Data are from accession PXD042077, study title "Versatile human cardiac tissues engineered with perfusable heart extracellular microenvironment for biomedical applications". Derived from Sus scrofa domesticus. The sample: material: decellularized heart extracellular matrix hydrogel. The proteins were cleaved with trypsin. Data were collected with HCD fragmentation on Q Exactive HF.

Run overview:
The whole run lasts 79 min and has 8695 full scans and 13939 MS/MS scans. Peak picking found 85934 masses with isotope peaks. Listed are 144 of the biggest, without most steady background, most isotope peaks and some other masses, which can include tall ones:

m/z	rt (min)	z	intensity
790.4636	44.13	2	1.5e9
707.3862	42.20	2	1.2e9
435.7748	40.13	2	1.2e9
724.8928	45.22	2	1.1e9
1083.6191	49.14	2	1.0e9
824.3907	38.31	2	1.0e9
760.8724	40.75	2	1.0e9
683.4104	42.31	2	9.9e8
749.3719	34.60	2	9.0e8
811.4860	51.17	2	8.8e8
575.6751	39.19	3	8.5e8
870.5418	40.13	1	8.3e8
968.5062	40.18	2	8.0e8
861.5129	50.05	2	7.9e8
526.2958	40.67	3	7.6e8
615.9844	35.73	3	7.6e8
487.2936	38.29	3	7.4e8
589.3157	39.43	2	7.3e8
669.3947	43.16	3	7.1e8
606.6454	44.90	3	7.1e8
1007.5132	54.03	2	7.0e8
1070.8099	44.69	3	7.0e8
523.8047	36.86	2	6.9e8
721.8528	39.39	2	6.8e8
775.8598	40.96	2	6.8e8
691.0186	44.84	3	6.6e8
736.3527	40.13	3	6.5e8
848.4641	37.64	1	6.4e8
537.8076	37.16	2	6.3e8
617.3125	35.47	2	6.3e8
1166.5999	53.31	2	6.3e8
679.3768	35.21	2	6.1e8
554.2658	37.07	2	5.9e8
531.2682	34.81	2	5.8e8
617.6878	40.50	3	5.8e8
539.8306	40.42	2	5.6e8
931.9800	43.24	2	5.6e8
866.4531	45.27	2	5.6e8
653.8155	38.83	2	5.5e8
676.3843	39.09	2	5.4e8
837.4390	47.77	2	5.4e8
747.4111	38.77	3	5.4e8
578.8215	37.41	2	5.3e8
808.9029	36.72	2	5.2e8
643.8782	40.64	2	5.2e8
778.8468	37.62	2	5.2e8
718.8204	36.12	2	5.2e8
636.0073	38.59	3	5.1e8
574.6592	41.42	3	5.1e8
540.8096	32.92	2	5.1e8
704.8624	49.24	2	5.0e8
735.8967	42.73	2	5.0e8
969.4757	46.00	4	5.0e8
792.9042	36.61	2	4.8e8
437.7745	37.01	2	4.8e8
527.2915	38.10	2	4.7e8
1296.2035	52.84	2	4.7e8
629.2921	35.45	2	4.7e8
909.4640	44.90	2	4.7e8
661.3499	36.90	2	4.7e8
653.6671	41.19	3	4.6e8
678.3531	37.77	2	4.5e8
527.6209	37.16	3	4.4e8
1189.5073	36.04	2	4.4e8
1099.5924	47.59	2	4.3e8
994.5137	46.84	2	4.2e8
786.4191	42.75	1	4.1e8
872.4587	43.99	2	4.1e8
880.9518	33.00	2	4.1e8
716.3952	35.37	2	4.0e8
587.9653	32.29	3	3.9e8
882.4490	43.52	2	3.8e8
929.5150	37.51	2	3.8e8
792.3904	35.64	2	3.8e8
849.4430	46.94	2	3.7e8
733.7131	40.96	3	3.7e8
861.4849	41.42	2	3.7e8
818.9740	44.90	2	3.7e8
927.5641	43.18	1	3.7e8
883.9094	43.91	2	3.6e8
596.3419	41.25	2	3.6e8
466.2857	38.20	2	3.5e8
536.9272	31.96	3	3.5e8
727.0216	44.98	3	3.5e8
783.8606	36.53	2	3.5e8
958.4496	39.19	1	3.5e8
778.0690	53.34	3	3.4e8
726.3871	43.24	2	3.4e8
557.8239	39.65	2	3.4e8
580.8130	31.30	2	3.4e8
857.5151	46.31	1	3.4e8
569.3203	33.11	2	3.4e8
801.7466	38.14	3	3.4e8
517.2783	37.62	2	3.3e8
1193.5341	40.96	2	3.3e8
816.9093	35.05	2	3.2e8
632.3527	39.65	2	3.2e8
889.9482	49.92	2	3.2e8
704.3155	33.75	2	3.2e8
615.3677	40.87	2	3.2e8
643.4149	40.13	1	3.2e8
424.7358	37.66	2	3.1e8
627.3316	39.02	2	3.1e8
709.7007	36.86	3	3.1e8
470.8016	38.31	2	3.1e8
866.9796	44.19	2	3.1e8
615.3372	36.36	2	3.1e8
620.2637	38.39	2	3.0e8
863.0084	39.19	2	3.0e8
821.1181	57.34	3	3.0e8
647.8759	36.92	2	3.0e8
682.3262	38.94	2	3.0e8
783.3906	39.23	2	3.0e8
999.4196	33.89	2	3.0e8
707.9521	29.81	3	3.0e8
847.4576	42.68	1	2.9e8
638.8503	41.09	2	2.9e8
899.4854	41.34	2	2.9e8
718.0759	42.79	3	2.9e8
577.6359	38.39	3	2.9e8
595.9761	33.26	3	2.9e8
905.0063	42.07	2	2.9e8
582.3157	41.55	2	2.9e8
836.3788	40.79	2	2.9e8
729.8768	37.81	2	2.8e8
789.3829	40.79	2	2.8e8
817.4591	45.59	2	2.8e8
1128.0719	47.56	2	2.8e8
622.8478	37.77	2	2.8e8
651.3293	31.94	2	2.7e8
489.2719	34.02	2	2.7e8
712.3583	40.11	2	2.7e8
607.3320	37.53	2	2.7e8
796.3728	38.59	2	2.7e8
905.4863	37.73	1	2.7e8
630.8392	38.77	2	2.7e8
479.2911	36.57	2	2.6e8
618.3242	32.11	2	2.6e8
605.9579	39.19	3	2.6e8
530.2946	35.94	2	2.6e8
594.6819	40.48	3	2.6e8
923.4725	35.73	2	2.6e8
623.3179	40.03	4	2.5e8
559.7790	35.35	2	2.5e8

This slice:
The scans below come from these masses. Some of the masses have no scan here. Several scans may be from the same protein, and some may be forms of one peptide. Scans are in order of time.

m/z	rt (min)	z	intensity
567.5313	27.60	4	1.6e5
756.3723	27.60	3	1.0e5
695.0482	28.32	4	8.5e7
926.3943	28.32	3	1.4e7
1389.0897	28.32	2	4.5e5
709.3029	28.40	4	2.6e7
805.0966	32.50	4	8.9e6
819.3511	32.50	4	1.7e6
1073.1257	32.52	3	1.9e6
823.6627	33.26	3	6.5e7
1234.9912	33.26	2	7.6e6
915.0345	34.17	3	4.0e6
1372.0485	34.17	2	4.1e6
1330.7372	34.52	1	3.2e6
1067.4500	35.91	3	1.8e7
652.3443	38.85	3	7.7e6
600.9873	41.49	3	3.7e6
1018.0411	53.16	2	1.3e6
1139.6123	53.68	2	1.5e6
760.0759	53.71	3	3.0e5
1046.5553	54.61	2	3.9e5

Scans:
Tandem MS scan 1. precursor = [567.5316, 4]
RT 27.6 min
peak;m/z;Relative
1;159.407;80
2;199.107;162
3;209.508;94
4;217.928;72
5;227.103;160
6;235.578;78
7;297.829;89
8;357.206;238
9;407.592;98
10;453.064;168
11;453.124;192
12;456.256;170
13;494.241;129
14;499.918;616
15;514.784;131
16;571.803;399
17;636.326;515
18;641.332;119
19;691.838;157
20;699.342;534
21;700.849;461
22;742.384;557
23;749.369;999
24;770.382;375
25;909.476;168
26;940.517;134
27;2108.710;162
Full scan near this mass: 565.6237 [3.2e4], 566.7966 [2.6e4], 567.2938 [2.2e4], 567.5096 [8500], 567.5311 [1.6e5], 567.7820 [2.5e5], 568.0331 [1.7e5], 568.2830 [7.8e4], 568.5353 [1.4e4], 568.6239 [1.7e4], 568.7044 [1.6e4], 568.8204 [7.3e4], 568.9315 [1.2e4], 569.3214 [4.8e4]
Peak assignments:
- internal PE-CO, 199.11
- internal PE, 227.10
- y_6 2+, 357.21
- y_4, 456.26
- y_13 3+, 499.92
- y_9 2+, 514.78
- y_10 2+, 571.80
- y_11 2+, 636.33
- y_12-H2O 2+, 691.84
- b_7, 699.34
- y_12 2+, 700.85
- a_8, 742.38
- y_13 2+, 749.37
- b_8, 770.38
Peptide: VRGEAEGAPEENSVETRPSPR
Conf.: 90%
Also possible: n/a

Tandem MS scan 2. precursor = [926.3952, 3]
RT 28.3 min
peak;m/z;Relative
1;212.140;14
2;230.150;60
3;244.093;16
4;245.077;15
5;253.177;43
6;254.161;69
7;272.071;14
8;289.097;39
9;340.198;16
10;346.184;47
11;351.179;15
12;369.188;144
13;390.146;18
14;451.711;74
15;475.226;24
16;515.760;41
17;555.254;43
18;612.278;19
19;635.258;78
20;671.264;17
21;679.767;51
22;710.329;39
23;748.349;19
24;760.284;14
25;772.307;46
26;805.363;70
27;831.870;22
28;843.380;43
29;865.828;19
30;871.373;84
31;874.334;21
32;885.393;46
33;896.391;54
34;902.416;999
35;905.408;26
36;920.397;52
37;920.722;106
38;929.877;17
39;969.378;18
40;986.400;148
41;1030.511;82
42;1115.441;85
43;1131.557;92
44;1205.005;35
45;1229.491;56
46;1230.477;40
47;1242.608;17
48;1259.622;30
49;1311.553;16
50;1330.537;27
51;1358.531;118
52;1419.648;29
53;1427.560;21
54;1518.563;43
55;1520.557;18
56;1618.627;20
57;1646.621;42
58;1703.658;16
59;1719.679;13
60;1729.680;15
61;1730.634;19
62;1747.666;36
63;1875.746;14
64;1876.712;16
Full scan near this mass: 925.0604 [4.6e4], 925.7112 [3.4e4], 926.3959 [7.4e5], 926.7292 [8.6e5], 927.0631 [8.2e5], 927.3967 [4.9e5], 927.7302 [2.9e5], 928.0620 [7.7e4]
Peak assignments:
- internal TK-H2O, 212.14
- internal TK, 230.15
- internal EN, 244.09
- internal DE, 245.08
- b_2, 254.16
- internal C[Carbamidomethyl]Q, 289.10
- y_3, 346.18
- b_3-H2O, 351.18
- b_3, 369.19
- internal C[Carbamidomethyl]QT, 390.15
- y_8 2+, 451.71
- y_4, 475.23
- y_9 2+, 515.76
- b_5, 555.25
- b_6, 612.28
- y_5, 635.26
- b_12 2+, 679.77
- y_12 2+, 710.33
- y_6, 748.35
- b_7, 772.31
- y_7, 805.36
- y_14 2+, 831.87
- a_8, 843.38
- b_15-NH3 2+, 865.83
- b_8, 871.37
- b_15 2+, 874.33
- y_8-NH3, 885.39
- y_15 2+, 896.39
- y_8, 902.42
- p-H2O 3+, 920.40
- p-NH3 3+, 920.72
- b_16-NH3 2+, 929.88
- b_9-NH3, 969.38
- b_9, 986.40
- y_9, 1030.51
- b_10, 1115.44
- y_10, 1131.56
- y_21 2+, 1205.01
- b_11, 1229.49
- y_11, 1259.62
- a_12, 1330.54
- b_12, 1358.53
- y_12, 1419.65
- b_13, 1518.56
- a_14, 1618.63
- b_14, 1646.62
- a_15, 1719.68
- b_15-NH3, 1730.63
- b_15, 1747.67
- b_16, 1875.75
Peptide: RPDGEGC[Carbamidomethyl]VDENEC[Carbamidomethyl]QTKPGIC[Carbamidomethyl]ENGR
Conf.: 99%
Also possible: n/a

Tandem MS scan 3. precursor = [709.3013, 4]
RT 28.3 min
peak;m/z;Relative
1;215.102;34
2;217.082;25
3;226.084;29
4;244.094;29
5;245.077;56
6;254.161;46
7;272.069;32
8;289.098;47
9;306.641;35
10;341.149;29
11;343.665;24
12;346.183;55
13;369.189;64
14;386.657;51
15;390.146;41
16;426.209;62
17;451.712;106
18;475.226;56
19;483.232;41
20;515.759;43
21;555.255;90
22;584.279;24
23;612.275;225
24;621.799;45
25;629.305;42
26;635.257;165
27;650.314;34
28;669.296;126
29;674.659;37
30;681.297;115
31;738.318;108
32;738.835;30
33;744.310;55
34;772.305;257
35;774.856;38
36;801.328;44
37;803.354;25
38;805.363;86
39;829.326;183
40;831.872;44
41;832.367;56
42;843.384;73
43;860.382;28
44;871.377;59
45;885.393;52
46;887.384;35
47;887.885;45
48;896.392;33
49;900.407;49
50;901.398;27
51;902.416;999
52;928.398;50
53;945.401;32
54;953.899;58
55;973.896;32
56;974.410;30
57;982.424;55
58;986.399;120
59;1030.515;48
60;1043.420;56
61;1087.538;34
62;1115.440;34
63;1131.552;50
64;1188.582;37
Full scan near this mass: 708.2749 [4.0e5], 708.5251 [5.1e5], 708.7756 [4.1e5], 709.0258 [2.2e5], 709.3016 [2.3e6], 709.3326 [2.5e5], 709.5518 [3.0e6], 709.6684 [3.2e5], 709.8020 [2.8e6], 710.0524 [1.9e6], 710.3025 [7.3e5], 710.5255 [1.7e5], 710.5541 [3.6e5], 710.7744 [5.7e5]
Peak assignments:
- internal VD, 215.10
- internal DE-CO, 217.08
- internal EN-H2O, 226.08
- internal EN, 244.09
- internal DE, 245.08
- internal C[Carbamidomethyl]Q, 289.10
- b_5 2+, 306.64
- y_3, 346.18
- internal C[Carbamidomethyl]QT, 390.15
- b_3, 426.21
- y_8 2+, 451.71
- y_4, 475.23
- b_4, 483.23
- y_9 2+, 515.76
- a_5, 584.28
- b_5, 612.28
- y_11-NH3 2+, 621.80
- y_5, 635.26
- b_6, 669.30
- y_13 2+, 774.86
- a_7, 801.33
- y_7, 805.36
- b_7, 829.33
- y_14 2+, 831.87
- y_14 2+ isotope, 832.37
- y_8-NH3, 885.39
- y_15-H2O 2+, 887.38
- y_15-NH3 2+, 887.89
- y_15 2+, 896.39
- y_8, 902.42
- b_8, 928.40
- y_16-NH3 2+, 945.40
- y_16 2+, 953.90
- y_9, 1030.52
- b_9, 1043.42
- y_10, 1131.55
Peptide: [Carbamidomethyl]-RPDGEGC[Carbamidomethyl]VDENEC[Carbamidomethyl]QTKPGIC[Carbamidomethyl]ENGR
Conf.: 45%
Also possible: RPDGEGC[Carbamidomethyl]VDENE[Carbamidomethyl]C[Carbamidomethyl]QTKPGIC[Carbamidomethyl]ENGR (10%); RPDGEGC[Carbamidomethyl]VDENEC[Carbamidomethyl]QTK[Carbamidomethyl]PGIC[Carbamidomethyl]ENGR (5%)

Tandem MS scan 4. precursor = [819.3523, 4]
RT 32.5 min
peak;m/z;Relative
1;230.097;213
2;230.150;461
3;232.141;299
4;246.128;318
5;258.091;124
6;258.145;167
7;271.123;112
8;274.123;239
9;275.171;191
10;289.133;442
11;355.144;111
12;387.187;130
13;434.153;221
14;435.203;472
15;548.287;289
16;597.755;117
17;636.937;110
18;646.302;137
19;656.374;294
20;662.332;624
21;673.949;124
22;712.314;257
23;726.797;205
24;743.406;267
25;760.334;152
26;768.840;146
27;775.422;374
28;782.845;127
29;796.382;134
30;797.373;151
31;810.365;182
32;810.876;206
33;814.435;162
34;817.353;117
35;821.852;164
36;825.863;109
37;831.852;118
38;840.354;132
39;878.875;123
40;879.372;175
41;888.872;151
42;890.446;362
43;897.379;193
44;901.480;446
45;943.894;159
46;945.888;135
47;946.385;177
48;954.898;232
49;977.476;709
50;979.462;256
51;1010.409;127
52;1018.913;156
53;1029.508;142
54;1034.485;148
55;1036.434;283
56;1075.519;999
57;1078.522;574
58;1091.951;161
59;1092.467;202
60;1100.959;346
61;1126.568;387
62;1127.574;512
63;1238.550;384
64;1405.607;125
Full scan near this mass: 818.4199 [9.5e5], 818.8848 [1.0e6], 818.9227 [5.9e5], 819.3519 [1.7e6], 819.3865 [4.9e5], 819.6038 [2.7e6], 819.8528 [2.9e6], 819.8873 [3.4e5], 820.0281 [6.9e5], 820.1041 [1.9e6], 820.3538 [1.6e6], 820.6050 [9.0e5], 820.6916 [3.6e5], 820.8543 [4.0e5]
Peak assignments:
- a_2, 230.10
- b_2, 258.09
- y_3-NH3, 258.15
- y_3, 275.17
- b_3, 355.14
- y_4, 435.20
- y_5, 548.29
- y_6, 662.33
- y_7, 775.42
- b_13 2+, 782.85
- b_14-NH3 2+, 831.85
- b_14 2+, 840.35
- b_15-NH3 2+, 888.87
- y_8, 890.45
- b_15 2+, 897.38
- b_16-NH3 2+, 945.89
- b_16-NH3 2+ isotope, 946.39
- y_9, 977.48
- b_17-NH3 2+, 1010.41
- b_17 2+, 1018.91
- y_10, 1078.52
- y_11, 1238.55
Peptide: C[Carbamidomethyl]PPGFTQH[Carbamidomethyl]HTAC[Carbamidomethyl]IDNNEC[Carbamidomethyl]TSDINLC[Carbamidomethyl]GAK
Conf.: 35%
Also possible: C[Carbamidomethyl]PPGFTQHH[Carbamidomethyl]TAC[Carbamidomethyl]IDNNEC[Carbamidomethyl]TSDINLC[Carbamidomethyl]GAK (35%)

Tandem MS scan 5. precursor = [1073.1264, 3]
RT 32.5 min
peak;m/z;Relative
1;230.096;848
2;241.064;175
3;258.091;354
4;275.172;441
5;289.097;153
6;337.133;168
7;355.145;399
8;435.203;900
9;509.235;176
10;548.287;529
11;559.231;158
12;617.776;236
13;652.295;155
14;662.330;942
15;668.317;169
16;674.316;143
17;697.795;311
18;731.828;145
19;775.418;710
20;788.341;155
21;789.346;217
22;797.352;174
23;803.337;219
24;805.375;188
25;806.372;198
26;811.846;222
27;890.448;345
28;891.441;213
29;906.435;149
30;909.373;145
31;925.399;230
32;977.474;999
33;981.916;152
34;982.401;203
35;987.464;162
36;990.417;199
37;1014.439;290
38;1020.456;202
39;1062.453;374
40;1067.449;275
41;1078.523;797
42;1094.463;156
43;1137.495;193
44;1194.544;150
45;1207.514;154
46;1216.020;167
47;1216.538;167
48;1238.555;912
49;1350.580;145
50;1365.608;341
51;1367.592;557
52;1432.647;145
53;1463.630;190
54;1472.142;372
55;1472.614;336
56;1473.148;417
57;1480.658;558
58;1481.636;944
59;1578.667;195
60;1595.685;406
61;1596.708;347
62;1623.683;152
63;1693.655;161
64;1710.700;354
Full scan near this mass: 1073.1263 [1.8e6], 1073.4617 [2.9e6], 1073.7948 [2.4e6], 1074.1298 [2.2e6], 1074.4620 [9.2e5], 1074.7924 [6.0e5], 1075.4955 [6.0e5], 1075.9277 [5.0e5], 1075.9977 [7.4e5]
Peak assignments:
- a_2, 230.10
- b_2, 258.09
- y_3, 275.17
- internal C[Carbamidomethyl]GA, 289.10
- b_3-H2O, 337.13
- b_3, 355.15
- y_4, 435.20
- y_5, 548.29
- b_5, 559.23
- b_11 2+, 617.78
- y_6, 662.33
- internal PGFTQH, 668.32
- b_12 2+, 697.80
- y_7, 775.42
- b_7, 788.34
- y_14-H2O 2+, 789.35
- b_14-NH3 2+, 803.34
- b_14 2+, 811.85
- y_8, 890.45
- b_8, 925.40
- y_9, 977.47
- b_17 2+, 990.42
- b_9, 1062.45
- p-NH3 3+, 1067.45
- y_10, 1078.52
- b_11-H2O, 1216.54
- y_11, 1238.56
- y_12-NH3, 1350.58
- y_12, 1367.59
- y_13-H2O, 1463.63
- y_26-NH3 2+, 1472.14
- y_26 2+, 1480.66
- y_13, 1481.64
- y_14-NH3, 1578.67
- y_14, 1595.69
- y_15, 1710.70
Peptide: C[Carbamidomethyl]PPGFTQHHTAC[Carbamidomethyl]IDNNEC[Carbamidomethyl]TSDINLC[Carbamidomethyl]GAK
Conf.: 99%
Also possible: n/a

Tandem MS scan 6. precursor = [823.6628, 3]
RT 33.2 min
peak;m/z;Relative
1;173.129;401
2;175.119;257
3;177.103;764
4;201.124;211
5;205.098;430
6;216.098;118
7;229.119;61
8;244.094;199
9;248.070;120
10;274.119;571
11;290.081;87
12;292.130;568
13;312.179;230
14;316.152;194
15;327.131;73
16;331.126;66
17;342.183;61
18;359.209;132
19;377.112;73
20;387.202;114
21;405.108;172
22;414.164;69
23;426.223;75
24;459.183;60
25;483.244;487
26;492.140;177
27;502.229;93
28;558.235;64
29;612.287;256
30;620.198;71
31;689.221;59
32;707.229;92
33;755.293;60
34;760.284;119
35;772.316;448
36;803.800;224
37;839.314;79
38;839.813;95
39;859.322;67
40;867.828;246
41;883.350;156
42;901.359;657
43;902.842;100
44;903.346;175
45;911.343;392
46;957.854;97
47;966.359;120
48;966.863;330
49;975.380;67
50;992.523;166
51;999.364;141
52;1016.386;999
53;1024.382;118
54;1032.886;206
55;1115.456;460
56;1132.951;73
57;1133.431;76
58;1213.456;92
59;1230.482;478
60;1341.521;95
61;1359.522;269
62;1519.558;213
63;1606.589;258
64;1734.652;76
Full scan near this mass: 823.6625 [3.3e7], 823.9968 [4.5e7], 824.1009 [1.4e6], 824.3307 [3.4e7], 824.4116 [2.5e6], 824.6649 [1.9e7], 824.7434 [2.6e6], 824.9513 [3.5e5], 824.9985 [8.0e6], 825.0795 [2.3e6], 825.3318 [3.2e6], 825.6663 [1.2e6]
Peak assignments:
- internal SL-CO, 173.13
- y_1, 175.12
- a_2, 177.10
- internal SL, 201.12
- b_2, 205.10
- internal QS, 216.10
- internal LD, 229.12
- internal DQ, 244.09
- internal SC[Carbamidomethyl], 248.07
- b_3-H2O, 274.12
- internal C[Carbamidomethyl]E, 290.08
- b_3, 292.13
- y_2, 312.18
- internal SLD, 316.15
- internal DQS, 331.13
- internal SC[Carbamidomethyl]E, 377.11
- b_4-H2O, 387.20
- internal C[Carbamidomethyl]ED, 405.11
- y_3, 426.22
- y_4, 483.24
- internal SC[Carbamidomethyl]ED, 492.14
- b_5-H2O, 502.23
- y_9 2+, 558.24
- y_5, 612.29
- y_6-NH3, 755.29
- y_12 2+, 760.28
- y_6, 772.32
- y_13 2+, 803.80
- y_14 2+, 839.31
- y_14 2+ isotope, 839.81
- y_15-NH3 2+, 859.32
- y_15 2+, 867.83
- y_7-H2O, 883.35
- y_7, 901.36
- y_16 2+, 911.34
- y_17-H2O 2+, 966.36
- y_17-NH3 2+, 966.86
- y_17 2+, 975.38
- y_8-NH3, 999.36
- y_8, 1016.39
- y_18-NH3 2+, 1024.38
- y_18 2+, 1032.89
- y_9, 1115.46
- y_20 2+, 1132.95
- y_10-NH3, 1213.46
- y_10, 1230.48
- y_11-H2O, 1341.52
- y_11, 1359.52
- y_12, 1519.56
- y_13, 1606.59
- y_15, 1734.65
Peptide: GFSLDQSGASC[Carbamidomethyl]EDVDEC[Carbamidomethyl]EGNHR
Conf.: 99%
Also possible: n/a

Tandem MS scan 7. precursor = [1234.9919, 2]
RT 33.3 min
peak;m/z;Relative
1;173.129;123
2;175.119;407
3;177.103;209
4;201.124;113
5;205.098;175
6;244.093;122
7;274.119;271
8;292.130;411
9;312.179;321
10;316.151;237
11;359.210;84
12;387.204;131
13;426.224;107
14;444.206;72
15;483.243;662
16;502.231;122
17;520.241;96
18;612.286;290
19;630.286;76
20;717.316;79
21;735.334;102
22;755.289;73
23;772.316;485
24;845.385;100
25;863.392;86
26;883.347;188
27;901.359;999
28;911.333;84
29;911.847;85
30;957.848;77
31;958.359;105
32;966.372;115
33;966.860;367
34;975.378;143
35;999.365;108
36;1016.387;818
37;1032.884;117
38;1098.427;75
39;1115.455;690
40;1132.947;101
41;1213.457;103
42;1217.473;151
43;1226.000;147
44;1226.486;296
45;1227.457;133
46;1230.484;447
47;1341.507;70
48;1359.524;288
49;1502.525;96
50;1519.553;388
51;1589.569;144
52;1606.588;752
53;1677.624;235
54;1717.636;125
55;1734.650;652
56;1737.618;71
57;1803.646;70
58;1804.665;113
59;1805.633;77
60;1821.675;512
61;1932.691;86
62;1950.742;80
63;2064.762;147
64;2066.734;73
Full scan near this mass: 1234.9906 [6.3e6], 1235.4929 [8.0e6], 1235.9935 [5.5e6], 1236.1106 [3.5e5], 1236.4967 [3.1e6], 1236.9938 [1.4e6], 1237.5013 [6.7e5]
The same neutral mass as scan 6, in a different charge state and at about the same time. Recurring here: scan 6's y_10, y_11, y_12, y_13, y_15, y_17 2+, y_18 2+ and y_20 2+.
Peak assignments:
- internal SL-CO, 173.13
- y_1, 175.12
- a_2, 177.10
- internal SL, 201.12
- b_2, 205.10
- internal DQ, 244.09
- b_3-H2O, 274.12
- b_3, 292.13
- y_2, 312.18
- internal SLD, 316.15
- b_4-H2O, 387.20
- y_3, 426.22
- internal SLDQ, 444.21
- y_4, 483.24
- b_5-H2O, 502.23
- b_5, 520.24
- y_5, 612.29
- b_6-H2O, 630.29
- b_7-H2O, 717.32
- b_7, 735.33
- y_6-NH3, 755.29
- y_6, 772.32
- b_9-H2O, 845.39
- b_9, 863.39
- y_7-H2O, 883.35
- y_7, 901.36
- y_17-H2O 2+, 966.37
- y_17-NH3 2+, 966.86
- y_17 2+, 975.38
- y_8-NH3, 999.37
- y_8, 1016.39
- y_18 2+, 1032.88
- y_9-NH3, 1098.43
- y_9, 1115.46
- y_20 2+, 1132.95
- y_10-NH3, 1213.46
- p-NH3 2+, 1226.49
- y_10, 1230.48
- y_11-H2O, 1341.51
- y_11, 1359.52
- y_12-NH3, 1502.53
- y_12, 1519.55
- y_13-NH3, 1589.57
- y_13, 1606.59
- y_14, 1677.62
- y_15-NH3, 1717.64
- y_15, 1734.65
- y_16-NH3, 1804.67
- y_16, 1821.68
- y_18, 2064.76
Peptide: GFSLDQSGASC[Carbamidomethyl]EDVDEC[Carbamidomethyl]EGNHR
Conf.: 99%
Also possible: n/a

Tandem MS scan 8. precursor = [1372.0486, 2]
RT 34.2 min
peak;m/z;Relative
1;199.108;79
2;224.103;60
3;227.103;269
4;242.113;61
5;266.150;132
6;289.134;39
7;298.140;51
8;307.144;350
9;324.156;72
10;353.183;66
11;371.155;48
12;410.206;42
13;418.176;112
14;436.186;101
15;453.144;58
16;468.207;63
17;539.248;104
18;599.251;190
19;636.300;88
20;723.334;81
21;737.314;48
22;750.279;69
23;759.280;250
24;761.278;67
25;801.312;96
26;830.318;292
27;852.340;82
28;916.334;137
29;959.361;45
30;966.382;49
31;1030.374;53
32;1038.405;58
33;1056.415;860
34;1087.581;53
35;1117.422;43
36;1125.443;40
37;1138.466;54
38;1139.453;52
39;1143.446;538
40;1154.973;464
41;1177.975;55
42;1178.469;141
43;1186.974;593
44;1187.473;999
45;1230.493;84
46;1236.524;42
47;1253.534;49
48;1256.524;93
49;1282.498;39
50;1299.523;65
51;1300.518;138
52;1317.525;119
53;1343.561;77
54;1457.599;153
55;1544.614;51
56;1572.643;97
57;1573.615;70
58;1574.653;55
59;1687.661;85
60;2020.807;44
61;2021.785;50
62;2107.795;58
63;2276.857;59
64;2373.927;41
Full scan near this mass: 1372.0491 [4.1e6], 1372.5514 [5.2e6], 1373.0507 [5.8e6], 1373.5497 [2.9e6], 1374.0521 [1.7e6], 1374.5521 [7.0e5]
Peak assignments:
- internal PE-CO, 199.11
- b_3-H2O, 224.10
- internal PE, 227.10
- b_3, 242.11
- internal PPA, 266.15
- y_2-H2O, 289.13
- internal PEA, 298.14
- y_2, 307.14
- internal PEP, 324.16
- internal PPAS, 353.18
- b_4, 371.16
- internal PPASG, 410.21
- y_3-H2O, 418.18
- y_3, 436.19
- internal C[Carbamidomethyl]YE, 453.14
- b_5, 468.21
- internal PPASGE, 539.25
- y_4, 599.25
- b_7, 636.30
- b_8, 723.33
- internal PEAC[Carbamidomethyl]YE, 750.28
- y_5, 759.28
- y_6, 830.32
- y_7, 959.36
- b_11-H2O, 1038.41
- b_11, 1056.42
- y_9-H2O, 1125.44
- y_9, 1143.45
- y_21-CH4SO 2+, 1154.97
- y_21-H2O 2+, 1177.98
- y_21-NH3 2+, 1178.47
- y_21 2+, 1186.97
- y_21 2+ isotope, 1187.47
- y_10, 1256.52
- y_11, 1343.56
- y_12, 1457.60
- y_13, 1572.64
- b_17, 1687.66
- y_18, 2107.80
Peptide: GSPEPPASGEM[Oxidation]DDNSLSPEAC[Carbamidomethyl]YEC[Carbamidomethyl]K
Conf.: 99%
Also possible: n/a

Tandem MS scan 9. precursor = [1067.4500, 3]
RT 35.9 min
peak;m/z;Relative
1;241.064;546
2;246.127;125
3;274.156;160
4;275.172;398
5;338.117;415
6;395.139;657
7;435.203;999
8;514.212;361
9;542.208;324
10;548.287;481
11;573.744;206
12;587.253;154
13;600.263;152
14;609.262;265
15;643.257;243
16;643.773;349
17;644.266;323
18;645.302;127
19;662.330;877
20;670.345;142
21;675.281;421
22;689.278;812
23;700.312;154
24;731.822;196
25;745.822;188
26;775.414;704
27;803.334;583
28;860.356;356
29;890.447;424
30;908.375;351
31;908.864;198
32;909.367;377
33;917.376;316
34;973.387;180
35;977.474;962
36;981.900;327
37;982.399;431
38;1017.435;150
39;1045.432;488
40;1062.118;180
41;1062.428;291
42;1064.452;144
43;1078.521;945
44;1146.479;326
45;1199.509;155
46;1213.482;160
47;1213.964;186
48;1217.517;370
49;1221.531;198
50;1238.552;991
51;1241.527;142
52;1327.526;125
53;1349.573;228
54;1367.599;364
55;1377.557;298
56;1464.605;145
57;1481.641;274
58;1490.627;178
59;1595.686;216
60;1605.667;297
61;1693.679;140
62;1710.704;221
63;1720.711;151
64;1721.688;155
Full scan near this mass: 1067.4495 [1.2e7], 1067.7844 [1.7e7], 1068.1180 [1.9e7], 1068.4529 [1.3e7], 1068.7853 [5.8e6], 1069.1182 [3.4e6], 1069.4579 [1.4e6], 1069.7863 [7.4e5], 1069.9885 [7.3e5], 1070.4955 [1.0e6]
Relative to scan 5, the neutral mass is about 17.03 Da lighter. Shared peaks include scan 5's y_8, y_9, y_10, y_11, y_12, y_13, y_14 and y_15. Shifted by that mass: scan 5's b_2 to 241.06, b_3 to 338.12, b_5 to 542.21, b_8 to 908.38, b_9 to 1045.43.
Peak assignments:
- b_2, 241.06
- y_3, 275.17
- b_3, 338.12
- b_4, 395.14
- y_4, 435.20
- b_9-H2O 2+, 514.21
- b_5, 542.21
- y_5, 548.29
- b_10 2+, 573.74
- b_11-H2O 2+, 600.26
- b_11 2+, 609.26
- b_6, 643.26
- y_6-NH3, 645.30
- y_6, 662.33
- b_12 2+, 689.28
- b_13 2+, 745.82
- y_7, 775.41
- b_14 2+, 803.33
- b_15 2+, 860.36
- y_8, 890.45
- b_8, 908.38
- b_16-NH3 2+, 908.86
- b_16-NH3 2+ isotope, 909.37
- b_16 2+, 917.38
- b_17-NH3 2+, 973.39
- y_9, 977.47
- b_17 2+, 981.90
- b_17 2+ isotope, 982.40
- a_9, 1017.44
- b_9, 1045.43
- y_10, 1078.52
- b_10, 1146.48
- b_11-H2O, 1199.51
- b_11, 1217.52
- y_11-NH3, 1221.53
- y_11, 1238.55
- y_12-H2O, 1349.57
- y_12, 1367.60
- b_12, 1377.56
- y_13-NH3, 1464.61
- y_13, 1481.64
- b_13, 1490.63
- y_14, 1595.69
- b_14, 1605.67
- y_15-NH3, 1693.68
- y_15, 1710.70
Peptide: C[Pyro-carbamidomethyl]PPGFTQHHTAC[Carbamidomethyl]IDNNEC[Carbamidomethyl]TSDINLC[Carbamidomethyl]GAK
Conf.: 75%
Also possible: n/a

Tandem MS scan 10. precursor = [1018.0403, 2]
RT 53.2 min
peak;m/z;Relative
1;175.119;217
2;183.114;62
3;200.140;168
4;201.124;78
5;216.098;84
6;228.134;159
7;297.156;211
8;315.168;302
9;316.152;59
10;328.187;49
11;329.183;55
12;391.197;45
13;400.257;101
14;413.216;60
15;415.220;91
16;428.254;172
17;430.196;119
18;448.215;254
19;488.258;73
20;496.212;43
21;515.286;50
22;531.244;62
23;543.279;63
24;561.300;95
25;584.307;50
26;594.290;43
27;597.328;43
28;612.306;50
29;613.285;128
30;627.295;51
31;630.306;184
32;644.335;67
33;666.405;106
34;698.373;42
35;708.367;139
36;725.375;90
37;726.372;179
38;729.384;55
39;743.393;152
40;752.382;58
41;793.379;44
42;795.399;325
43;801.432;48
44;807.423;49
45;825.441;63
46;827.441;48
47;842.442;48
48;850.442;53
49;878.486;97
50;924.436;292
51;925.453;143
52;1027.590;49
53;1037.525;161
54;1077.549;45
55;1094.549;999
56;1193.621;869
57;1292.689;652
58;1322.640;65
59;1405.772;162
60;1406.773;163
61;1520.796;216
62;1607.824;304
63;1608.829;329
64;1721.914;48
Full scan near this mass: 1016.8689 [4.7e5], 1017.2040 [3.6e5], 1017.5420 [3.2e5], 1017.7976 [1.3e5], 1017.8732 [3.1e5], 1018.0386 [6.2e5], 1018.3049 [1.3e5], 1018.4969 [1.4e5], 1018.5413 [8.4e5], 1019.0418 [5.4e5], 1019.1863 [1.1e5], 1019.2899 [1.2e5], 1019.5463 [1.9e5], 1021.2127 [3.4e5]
Peak assignments:
- y_1, 175.12
- b_2-H2O, 183.11
- internal NL-CO, 200.14
- b_2, 201.12
- internal TN, 216.10
- internal NL, 228.13
- b_3-H2O, 297.16
- b_3, 315.17
- internal LSD, 316.15
- internal DIV, 328.19
- internal TNL, 329.18
- y_3, 391.20
- a_4, 400.26
- internal SDIV, 415.22
- b_4, 428.25
- internal NLSD, 430.20
- y_4, 448.22
- b_5, 515.29
- y_5, 561.30
- b_6-H2O, 612.31
- b_6-NH3, 613.29
- b_6, 630.31
- y_6, 708.37
- b_7-H2O, 725.38
- b_7-NH3, 726.37
- b_7, 743.39
- y_14-NH3 2+, 752.38
- y_7, 795.40
- b_8-NH3, 825.44
- y_8, 924.44
- y_9, 1037.53
- y_10, 1094.55
- y_11, 1193.62
- y_12, 1292.69
- y_13, 1405.77
- y_13 isotope, 1406.77
- y_14, 1520.80
- y_15, 1607.82
- y_15 isotope, 1608.83
Peptide: VTNLSDIVVGLESFIGSER
Conf.: 99%
Also possible: n/a

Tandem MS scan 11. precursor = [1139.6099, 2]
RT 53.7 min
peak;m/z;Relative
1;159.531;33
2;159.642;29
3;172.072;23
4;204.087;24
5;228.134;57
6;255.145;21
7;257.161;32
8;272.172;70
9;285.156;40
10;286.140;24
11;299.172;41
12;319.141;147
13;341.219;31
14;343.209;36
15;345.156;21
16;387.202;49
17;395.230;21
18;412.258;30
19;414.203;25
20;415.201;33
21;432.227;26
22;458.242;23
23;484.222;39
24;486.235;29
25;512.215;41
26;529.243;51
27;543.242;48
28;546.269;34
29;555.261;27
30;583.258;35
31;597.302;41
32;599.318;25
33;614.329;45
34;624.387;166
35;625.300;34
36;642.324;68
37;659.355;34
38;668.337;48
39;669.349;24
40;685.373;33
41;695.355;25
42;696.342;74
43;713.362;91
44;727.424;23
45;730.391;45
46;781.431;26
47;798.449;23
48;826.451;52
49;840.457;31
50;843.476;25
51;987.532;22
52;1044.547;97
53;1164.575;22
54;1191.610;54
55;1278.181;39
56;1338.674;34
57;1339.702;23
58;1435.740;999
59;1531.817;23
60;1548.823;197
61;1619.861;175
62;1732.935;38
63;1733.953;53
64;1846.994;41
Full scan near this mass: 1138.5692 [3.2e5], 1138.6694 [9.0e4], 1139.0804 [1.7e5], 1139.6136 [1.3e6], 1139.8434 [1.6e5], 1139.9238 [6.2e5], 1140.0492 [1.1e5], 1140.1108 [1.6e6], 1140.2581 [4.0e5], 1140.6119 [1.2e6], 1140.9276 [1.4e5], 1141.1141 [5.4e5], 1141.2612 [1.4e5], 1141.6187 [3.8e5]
Peak assignments:
- b_2, 172.07
- internal LN, 228.13
- y_2-NH3, 255.15
- y_2, 272.17
- internal NLA, 299.17
- b_3, 319.14
- internal LNL, 341.22
- y_3, 343.21
- internal LNLA, 412.26
- b_4-NH3, 415.20
- b_4, 432.23
- b_5-NH3, 529.24
- b_5, 546.27
- y_6, 624.39
- b_6-NH3, 642.32
- b_6, 659.36
- b_7-NH3, 713.36
- b_7, 730.39
- b_8-NH3, 826.45
- y_8, 840.46
- b_8, 843.48
- y_9, 987.53
- y_10, 1044.55
- y_11, 1191.61
- y_12, 1338.67
- y_13, 1435.74
- y_14-NH3, 1531.82
- y_14, 1548.82
- y_15, 1619.86
- y_16, 1732.94
- y_16 isotope, 1733.95
- y_17, 1846.99
Peptide: NGFLNLALPFFGFSEPLAAPR
Conf.: 99%
Also possible: n/a

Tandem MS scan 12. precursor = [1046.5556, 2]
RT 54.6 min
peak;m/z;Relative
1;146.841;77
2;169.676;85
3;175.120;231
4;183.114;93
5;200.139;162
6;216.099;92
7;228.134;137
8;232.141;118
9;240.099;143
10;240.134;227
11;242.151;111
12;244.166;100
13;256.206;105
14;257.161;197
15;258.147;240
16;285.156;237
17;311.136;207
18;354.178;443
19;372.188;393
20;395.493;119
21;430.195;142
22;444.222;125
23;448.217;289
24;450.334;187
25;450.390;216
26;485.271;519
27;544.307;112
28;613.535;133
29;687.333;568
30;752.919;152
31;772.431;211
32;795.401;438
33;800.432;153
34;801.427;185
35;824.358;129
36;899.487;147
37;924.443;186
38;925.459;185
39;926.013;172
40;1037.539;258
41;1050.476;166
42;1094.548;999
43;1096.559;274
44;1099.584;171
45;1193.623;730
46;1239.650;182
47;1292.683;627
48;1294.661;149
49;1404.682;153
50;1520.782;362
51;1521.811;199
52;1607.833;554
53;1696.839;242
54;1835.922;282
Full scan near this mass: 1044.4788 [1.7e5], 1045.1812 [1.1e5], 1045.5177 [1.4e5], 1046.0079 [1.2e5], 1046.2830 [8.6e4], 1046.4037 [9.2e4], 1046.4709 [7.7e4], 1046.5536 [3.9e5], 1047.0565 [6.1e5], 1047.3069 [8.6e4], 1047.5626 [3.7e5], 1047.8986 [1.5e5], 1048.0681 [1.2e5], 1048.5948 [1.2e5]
Relative to scan 10, this peptide measures about 57.03 Da heavier. Recurring here: scan 10's y_7, y_8, y_9, y_10, y_11, y_12, y_14 and y_15. Moved by the same mass: scan 10's b_2 to 258.15, b_6 to 687.33.
Peak assignments:
- y_1, 175.12
- internal NL-CO, 200.14
- internal TN, 216.10
- internal NL, 228.13
- b_2-H2O, 240.13
- b_2, 258.15
- b_3-H2O, 354.18
- b_3, 372.19
- internal NLSD, 430.20
- y_4, 448.22
- b_4, 485.27
- b_6, 687.33
- y_7, 795.40
- b_8, 899.49
- y_8, 924.44
- y_9, 1037.54
- y_10, 1094.55
- y_11, 1193.62
- y_12, 1292.68
- y_14, 1520.78
- y_15, 1607.83
Peptide: [Carbamidomethyl]-VTNLSDIVVGLESFIGSER
Conf.: 75%
Also possible: n/a

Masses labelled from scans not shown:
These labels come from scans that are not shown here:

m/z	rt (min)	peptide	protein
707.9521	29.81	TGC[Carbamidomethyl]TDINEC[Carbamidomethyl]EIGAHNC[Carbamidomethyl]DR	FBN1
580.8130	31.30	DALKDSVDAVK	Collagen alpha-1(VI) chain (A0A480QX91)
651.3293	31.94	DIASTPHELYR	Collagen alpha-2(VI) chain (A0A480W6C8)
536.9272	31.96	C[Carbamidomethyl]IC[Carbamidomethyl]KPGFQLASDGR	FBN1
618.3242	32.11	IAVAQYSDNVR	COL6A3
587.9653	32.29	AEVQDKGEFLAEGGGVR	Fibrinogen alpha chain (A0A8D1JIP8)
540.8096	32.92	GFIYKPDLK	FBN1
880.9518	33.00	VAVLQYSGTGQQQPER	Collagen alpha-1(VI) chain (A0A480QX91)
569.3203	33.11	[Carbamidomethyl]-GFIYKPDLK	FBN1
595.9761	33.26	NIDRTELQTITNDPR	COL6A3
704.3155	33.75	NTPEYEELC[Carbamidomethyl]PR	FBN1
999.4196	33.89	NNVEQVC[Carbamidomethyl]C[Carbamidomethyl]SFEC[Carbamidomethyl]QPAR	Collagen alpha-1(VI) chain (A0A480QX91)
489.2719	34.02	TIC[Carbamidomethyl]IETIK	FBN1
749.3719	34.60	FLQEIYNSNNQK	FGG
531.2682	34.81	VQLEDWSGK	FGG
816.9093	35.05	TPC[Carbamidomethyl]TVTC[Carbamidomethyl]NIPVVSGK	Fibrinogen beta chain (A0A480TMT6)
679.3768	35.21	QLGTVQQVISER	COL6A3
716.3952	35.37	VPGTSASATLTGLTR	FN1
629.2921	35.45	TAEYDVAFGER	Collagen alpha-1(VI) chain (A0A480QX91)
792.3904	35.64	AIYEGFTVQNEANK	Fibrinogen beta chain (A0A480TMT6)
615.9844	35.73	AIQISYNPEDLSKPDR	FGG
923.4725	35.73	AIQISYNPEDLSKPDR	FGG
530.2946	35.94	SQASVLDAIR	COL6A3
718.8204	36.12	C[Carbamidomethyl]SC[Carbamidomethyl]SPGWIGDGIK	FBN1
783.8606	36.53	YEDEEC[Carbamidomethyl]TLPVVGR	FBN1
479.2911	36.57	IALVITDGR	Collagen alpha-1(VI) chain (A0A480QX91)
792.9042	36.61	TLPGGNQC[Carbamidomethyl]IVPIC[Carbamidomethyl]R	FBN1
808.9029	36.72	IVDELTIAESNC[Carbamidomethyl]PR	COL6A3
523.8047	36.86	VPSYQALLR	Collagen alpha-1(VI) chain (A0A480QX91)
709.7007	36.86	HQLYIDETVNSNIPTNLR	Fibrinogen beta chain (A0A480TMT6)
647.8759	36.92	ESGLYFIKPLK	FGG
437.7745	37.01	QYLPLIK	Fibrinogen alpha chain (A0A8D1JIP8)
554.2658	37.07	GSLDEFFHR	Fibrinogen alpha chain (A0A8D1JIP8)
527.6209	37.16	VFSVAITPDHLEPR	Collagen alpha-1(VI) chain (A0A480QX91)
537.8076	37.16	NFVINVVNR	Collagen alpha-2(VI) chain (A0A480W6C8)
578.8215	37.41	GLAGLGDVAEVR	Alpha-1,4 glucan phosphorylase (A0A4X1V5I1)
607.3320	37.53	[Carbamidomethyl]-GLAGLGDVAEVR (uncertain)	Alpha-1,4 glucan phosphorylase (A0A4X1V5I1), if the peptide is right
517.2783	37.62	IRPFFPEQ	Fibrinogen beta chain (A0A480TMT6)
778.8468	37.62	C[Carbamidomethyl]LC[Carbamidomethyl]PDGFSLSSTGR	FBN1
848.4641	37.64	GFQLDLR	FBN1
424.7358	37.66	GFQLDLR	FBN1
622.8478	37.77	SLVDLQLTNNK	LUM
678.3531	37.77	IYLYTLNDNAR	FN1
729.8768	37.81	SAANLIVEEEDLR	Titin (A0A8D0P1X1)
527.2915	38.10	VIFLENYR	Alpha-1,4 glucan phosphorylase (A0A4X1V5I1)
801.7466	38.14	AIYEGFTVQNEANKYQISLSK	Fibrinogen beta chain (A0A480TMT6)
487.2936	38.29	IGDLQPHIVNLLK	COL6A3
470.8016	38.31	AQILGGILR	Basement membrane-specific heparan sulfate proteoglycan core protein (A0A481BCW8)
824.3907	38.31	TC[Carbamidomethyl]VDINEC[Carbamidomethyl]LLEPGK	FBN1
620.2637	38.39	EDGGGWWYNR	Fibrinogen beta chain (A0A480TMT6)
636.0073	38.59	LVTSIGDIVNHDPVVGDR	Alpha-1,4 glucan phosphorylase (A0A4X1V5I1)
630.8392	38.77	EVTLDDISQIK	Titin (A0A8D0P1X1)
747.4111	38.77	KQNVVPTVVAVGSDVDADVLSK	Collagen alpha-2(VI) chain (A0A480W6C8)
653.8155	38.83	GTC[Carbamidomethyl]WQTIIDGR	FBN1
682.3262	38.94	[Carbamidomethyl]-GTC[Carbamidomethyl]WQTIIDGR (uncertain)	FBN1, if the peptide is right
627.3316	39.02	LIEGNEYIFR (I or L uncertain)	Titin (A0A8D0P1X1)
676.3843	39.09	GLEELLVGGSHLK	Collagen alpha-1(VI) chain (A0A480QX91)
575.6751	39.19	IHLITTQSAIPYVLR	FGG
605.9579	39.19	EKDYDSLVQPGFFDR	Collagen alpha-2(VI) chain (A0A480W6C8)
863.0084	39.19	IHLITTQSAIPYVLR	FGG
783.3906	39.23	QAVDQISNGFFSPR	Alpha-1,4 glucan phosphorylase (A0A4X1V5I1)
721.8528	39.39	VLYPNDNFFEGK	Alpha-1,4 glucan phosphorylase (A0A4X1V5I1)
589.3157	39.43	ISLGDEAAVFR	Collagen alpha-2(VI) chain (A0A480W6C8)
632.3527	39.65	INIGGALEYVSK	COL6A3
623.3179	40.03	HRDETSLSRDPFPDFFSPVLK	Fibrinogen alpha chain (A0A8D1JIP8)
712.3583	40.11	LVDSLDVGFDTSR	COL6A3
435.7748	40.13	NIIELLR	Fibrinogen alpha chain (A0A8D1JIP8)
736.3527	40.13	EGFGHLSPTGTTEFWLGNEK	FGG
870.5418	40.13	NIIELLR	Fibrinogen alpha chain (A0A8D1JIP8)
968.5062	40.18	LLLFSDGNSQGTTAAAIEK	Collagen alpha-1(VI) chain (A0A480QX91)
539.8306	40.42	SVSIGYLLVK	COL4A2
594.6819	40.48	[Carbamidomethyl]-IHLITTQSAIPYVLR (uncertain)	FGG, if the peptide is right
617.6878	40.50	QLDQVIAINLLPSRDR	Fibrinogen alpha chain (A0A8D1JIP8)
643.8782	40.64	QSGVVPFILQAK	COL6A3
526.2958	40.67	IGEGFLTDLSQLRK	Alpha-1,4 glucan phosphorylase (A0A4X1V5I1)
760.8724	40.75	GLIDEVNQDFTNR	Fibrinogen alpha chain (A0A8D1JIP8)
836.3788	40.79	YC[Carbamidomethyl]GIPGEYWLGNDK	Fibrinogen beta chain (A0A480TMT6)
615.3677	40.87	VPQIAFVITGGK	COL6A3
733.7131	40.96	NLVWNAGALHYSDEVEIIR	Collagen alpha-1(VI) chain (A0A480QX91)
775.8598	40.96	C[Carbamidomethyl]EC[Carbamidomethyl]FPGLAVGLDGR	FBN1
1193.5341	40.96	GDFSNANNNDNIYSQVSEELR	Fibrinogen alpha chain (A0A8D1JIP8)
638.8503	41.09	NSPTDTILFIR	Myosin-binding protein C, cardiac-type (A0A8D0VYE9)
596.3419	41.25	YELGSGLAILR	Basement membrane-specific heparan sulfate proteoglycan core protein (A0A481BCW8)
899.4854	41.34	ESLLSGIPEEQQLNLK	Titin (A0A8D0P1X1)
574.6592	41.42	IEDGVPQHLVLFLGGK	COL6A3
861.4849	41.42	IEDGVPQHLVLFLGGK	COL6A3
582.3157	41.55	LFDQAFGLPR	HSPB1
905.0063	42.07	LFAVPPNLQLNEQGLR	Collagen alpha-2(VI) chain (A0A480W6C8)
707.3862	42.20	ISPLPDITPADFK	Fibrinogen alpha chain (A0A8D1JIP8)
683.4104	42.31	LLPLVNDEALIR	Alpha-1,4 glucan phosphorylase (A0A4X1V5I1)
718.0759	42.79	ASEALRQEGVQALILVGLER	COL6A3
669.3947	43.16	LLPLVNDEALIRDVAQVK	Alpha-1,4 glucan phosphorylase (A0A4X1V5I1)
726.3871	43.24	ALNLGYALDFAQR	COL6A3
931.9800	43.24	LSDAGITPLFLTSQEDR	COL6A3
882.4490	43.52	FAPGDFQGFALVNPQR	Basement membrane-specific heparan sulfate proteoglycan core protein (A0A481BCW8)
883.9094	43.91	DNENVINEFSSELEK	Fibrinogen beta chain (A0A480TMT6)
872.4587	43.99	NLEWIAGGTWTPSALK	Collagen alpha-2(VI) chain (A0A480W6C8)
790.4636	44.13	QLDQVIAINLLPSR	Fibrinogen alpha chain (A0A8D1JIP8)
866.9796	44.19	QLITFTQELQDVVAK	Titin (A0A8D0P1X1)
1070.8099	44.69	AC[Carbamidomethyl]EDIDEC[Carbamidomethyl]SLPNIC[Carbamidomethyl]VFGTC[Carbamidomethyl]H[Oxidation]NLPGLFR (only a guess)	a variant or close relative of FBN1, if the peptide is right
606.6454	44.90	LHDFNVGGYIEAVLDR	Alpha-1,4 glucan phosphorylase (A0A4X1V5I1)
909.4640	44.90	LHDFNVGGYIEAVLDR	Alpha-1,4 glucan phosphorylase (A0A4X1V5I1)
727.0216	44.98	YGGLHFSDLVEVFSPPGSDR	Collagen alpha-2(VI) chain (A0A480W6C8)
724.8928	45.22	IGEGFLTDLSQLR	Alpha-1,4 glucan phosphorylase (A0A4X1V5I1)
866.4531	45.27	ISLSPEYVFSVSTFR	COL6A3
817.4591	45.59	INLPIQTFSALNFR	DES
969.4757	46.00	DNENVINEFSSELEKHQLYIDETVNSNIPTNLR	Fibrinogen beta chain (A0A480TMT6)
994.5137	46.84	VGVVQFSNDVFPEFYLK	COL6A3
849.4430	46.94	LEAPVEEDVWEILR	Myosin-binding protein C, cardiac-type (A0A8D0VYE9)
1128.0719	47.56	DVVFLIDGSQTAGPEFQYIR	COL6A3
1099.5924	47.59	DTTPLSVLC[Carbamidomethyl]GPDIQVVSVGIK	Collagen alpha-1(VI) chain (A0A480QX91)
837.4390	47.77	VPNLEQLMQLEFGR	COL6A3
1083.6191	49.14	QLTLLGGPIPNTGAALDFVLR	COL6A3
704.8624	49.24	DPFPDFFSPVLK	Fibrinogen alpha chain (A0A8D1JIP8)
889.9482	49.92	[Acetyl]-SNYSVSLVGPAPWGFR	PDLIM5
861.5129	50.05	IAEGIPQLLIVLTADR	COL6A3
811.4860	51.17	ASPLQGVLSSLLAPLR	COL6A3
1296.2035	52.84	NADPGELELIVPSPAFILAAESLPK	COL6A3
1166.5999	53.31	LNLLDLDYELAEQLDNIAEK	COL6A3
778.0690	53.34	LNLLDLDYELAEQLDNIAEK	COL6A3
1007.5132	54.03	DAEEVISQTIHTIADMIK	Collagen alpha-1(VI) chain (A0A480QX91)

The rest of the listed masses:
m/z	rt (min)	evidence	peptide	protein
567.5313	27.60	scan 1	VRGEAEGAPEENSVETRPSPR	LTBP2
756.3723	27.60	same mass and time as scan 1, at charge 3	VRGEAEGAPEENSVETRPSPR	LTBP2
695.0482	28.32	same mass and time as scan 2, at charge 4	RPDGEGC[Carbamidomethyl]VDENEC[Carbamidomethyl]QTKPGIC[Carbamidomethyl]ENGR	FBN1
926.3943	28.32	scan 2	RPDGEGC[Carbamidomethyl]VDENEC[Carbamidomethyl]QTKPGIC[Carbamidomethyl]ENGR	FBN1
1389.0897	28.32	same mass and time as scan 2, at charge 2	RPDGEGC[Carbamidomethyl]VDENEC[Carbamidomethyl]QTKPGIC[Carbamidomethyl]ENGR	FBN1
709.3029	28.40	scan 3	[Carbamidomethyl]-RPDGEGC[Carbamidomethyl]VDENEC[Carbamidomethyl]QTKPGIC[Carbamidomethyl]ENGR (only a guess)	FBN1, if the peptide is right
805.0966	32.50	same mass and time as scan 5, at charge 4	C[Carbamidomethyl]PPGFTQHHTAC[Carbamidomethyl]IDNNEC[Carbamidomethyl]TSDINLC[Carbamidomethyl]GAK	FBN1
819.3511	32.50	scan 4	C[Carbamidomethyl]PPGFTQH[Carbamidomethyl]HTAC[Carbamidomethyl]IDNNEC[Carbamidomethyl]TSDINLC[Carbamidomethyl]GAK (only a guess)	FBN1, if the peptide is right
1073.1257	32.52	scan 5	C[Carbamidomethyl]PPGFTQHHTAC[Carbamidomethyl]IDNNEC[Carbamidomethyl]TSDINLC[Carbamidomethyl]GAK	FBN1
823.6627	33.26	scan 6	GFSLDQSGASC[Carbamidomethyl]EDVDEC[Carbamidomethyl]EGNHR	FBN1
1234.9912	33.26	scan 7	GFSLDQSGASC[Carbamidomethyl]EDVDEC[Carbamidomethyl]EGNHR	FBN1
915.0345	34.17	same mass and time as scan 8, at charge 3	GSPEPPASGEM[Oxidation]DDNSLSPEAC[Carbamidomethyl]YEC[Carbamidomethyl]K	FBN1
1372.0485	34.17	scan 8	GSPEPPASGEM[Oxidation]DDNSLSPEAC[Carbamidomethyl]YEC[Carbamidomethyl]K	FBN1
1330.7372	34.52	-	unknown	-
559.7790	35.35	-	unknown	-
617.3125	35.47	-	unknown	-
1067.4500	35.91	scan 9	C[Pyro-carbamidomethyl]PPGFTQHHTAC[Carbamidomethyl]IDNNEC[Carbamidomethyl]TSDINLC[Carbamidomethyl]GAK (uncertain)	FBN1, if the peptide is right
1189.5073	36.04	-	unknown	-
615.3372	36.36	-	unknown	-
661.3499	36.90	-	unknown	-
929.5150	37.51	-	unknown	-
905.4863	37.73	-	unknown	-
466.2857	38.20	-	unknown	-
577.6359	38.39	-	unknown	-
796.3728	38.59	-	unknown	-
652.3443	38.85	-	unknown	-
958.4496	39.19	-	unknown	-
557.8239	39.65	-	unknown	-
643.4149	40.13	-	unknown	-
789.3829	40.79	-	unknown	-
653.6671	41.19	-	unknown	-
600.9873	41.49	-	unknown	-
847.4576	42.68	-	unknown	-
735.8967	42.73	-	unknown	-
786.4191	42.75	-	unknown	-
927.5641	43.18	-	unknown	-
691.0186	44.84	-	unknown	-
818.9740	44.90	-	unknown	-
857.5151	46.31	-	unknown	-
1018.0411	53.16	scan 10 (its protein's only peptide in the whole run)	VTNLSDIVVGLESFIGSER	ELP4 (rests on one peptide)
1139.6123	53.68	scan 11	NGFLNLALPFFGFSEPLAAPR	UBA1
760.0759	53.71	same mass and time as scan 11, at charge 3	NGFLNLALPFFGFSEPLAAPR	UBA1
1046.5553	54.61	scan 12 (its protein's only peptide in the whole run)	[Carbamidomethyl]-VTNLSDIVVGLESFIGSER (uncertain)	ELP4, if the peptide is right (rests on one peptide)
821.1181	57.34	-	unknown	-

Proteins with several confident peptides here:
- Scans 2, 5, 6, 7 and 8: 4 peptides of Fibrillin-1 (FBN1, Q9TV36). These scans cover residues 2283-2306, 2511-2538, 2555-2576 and 2695-2719 of its 2871 residues. Scans 3, 4 and 9 may belong here too.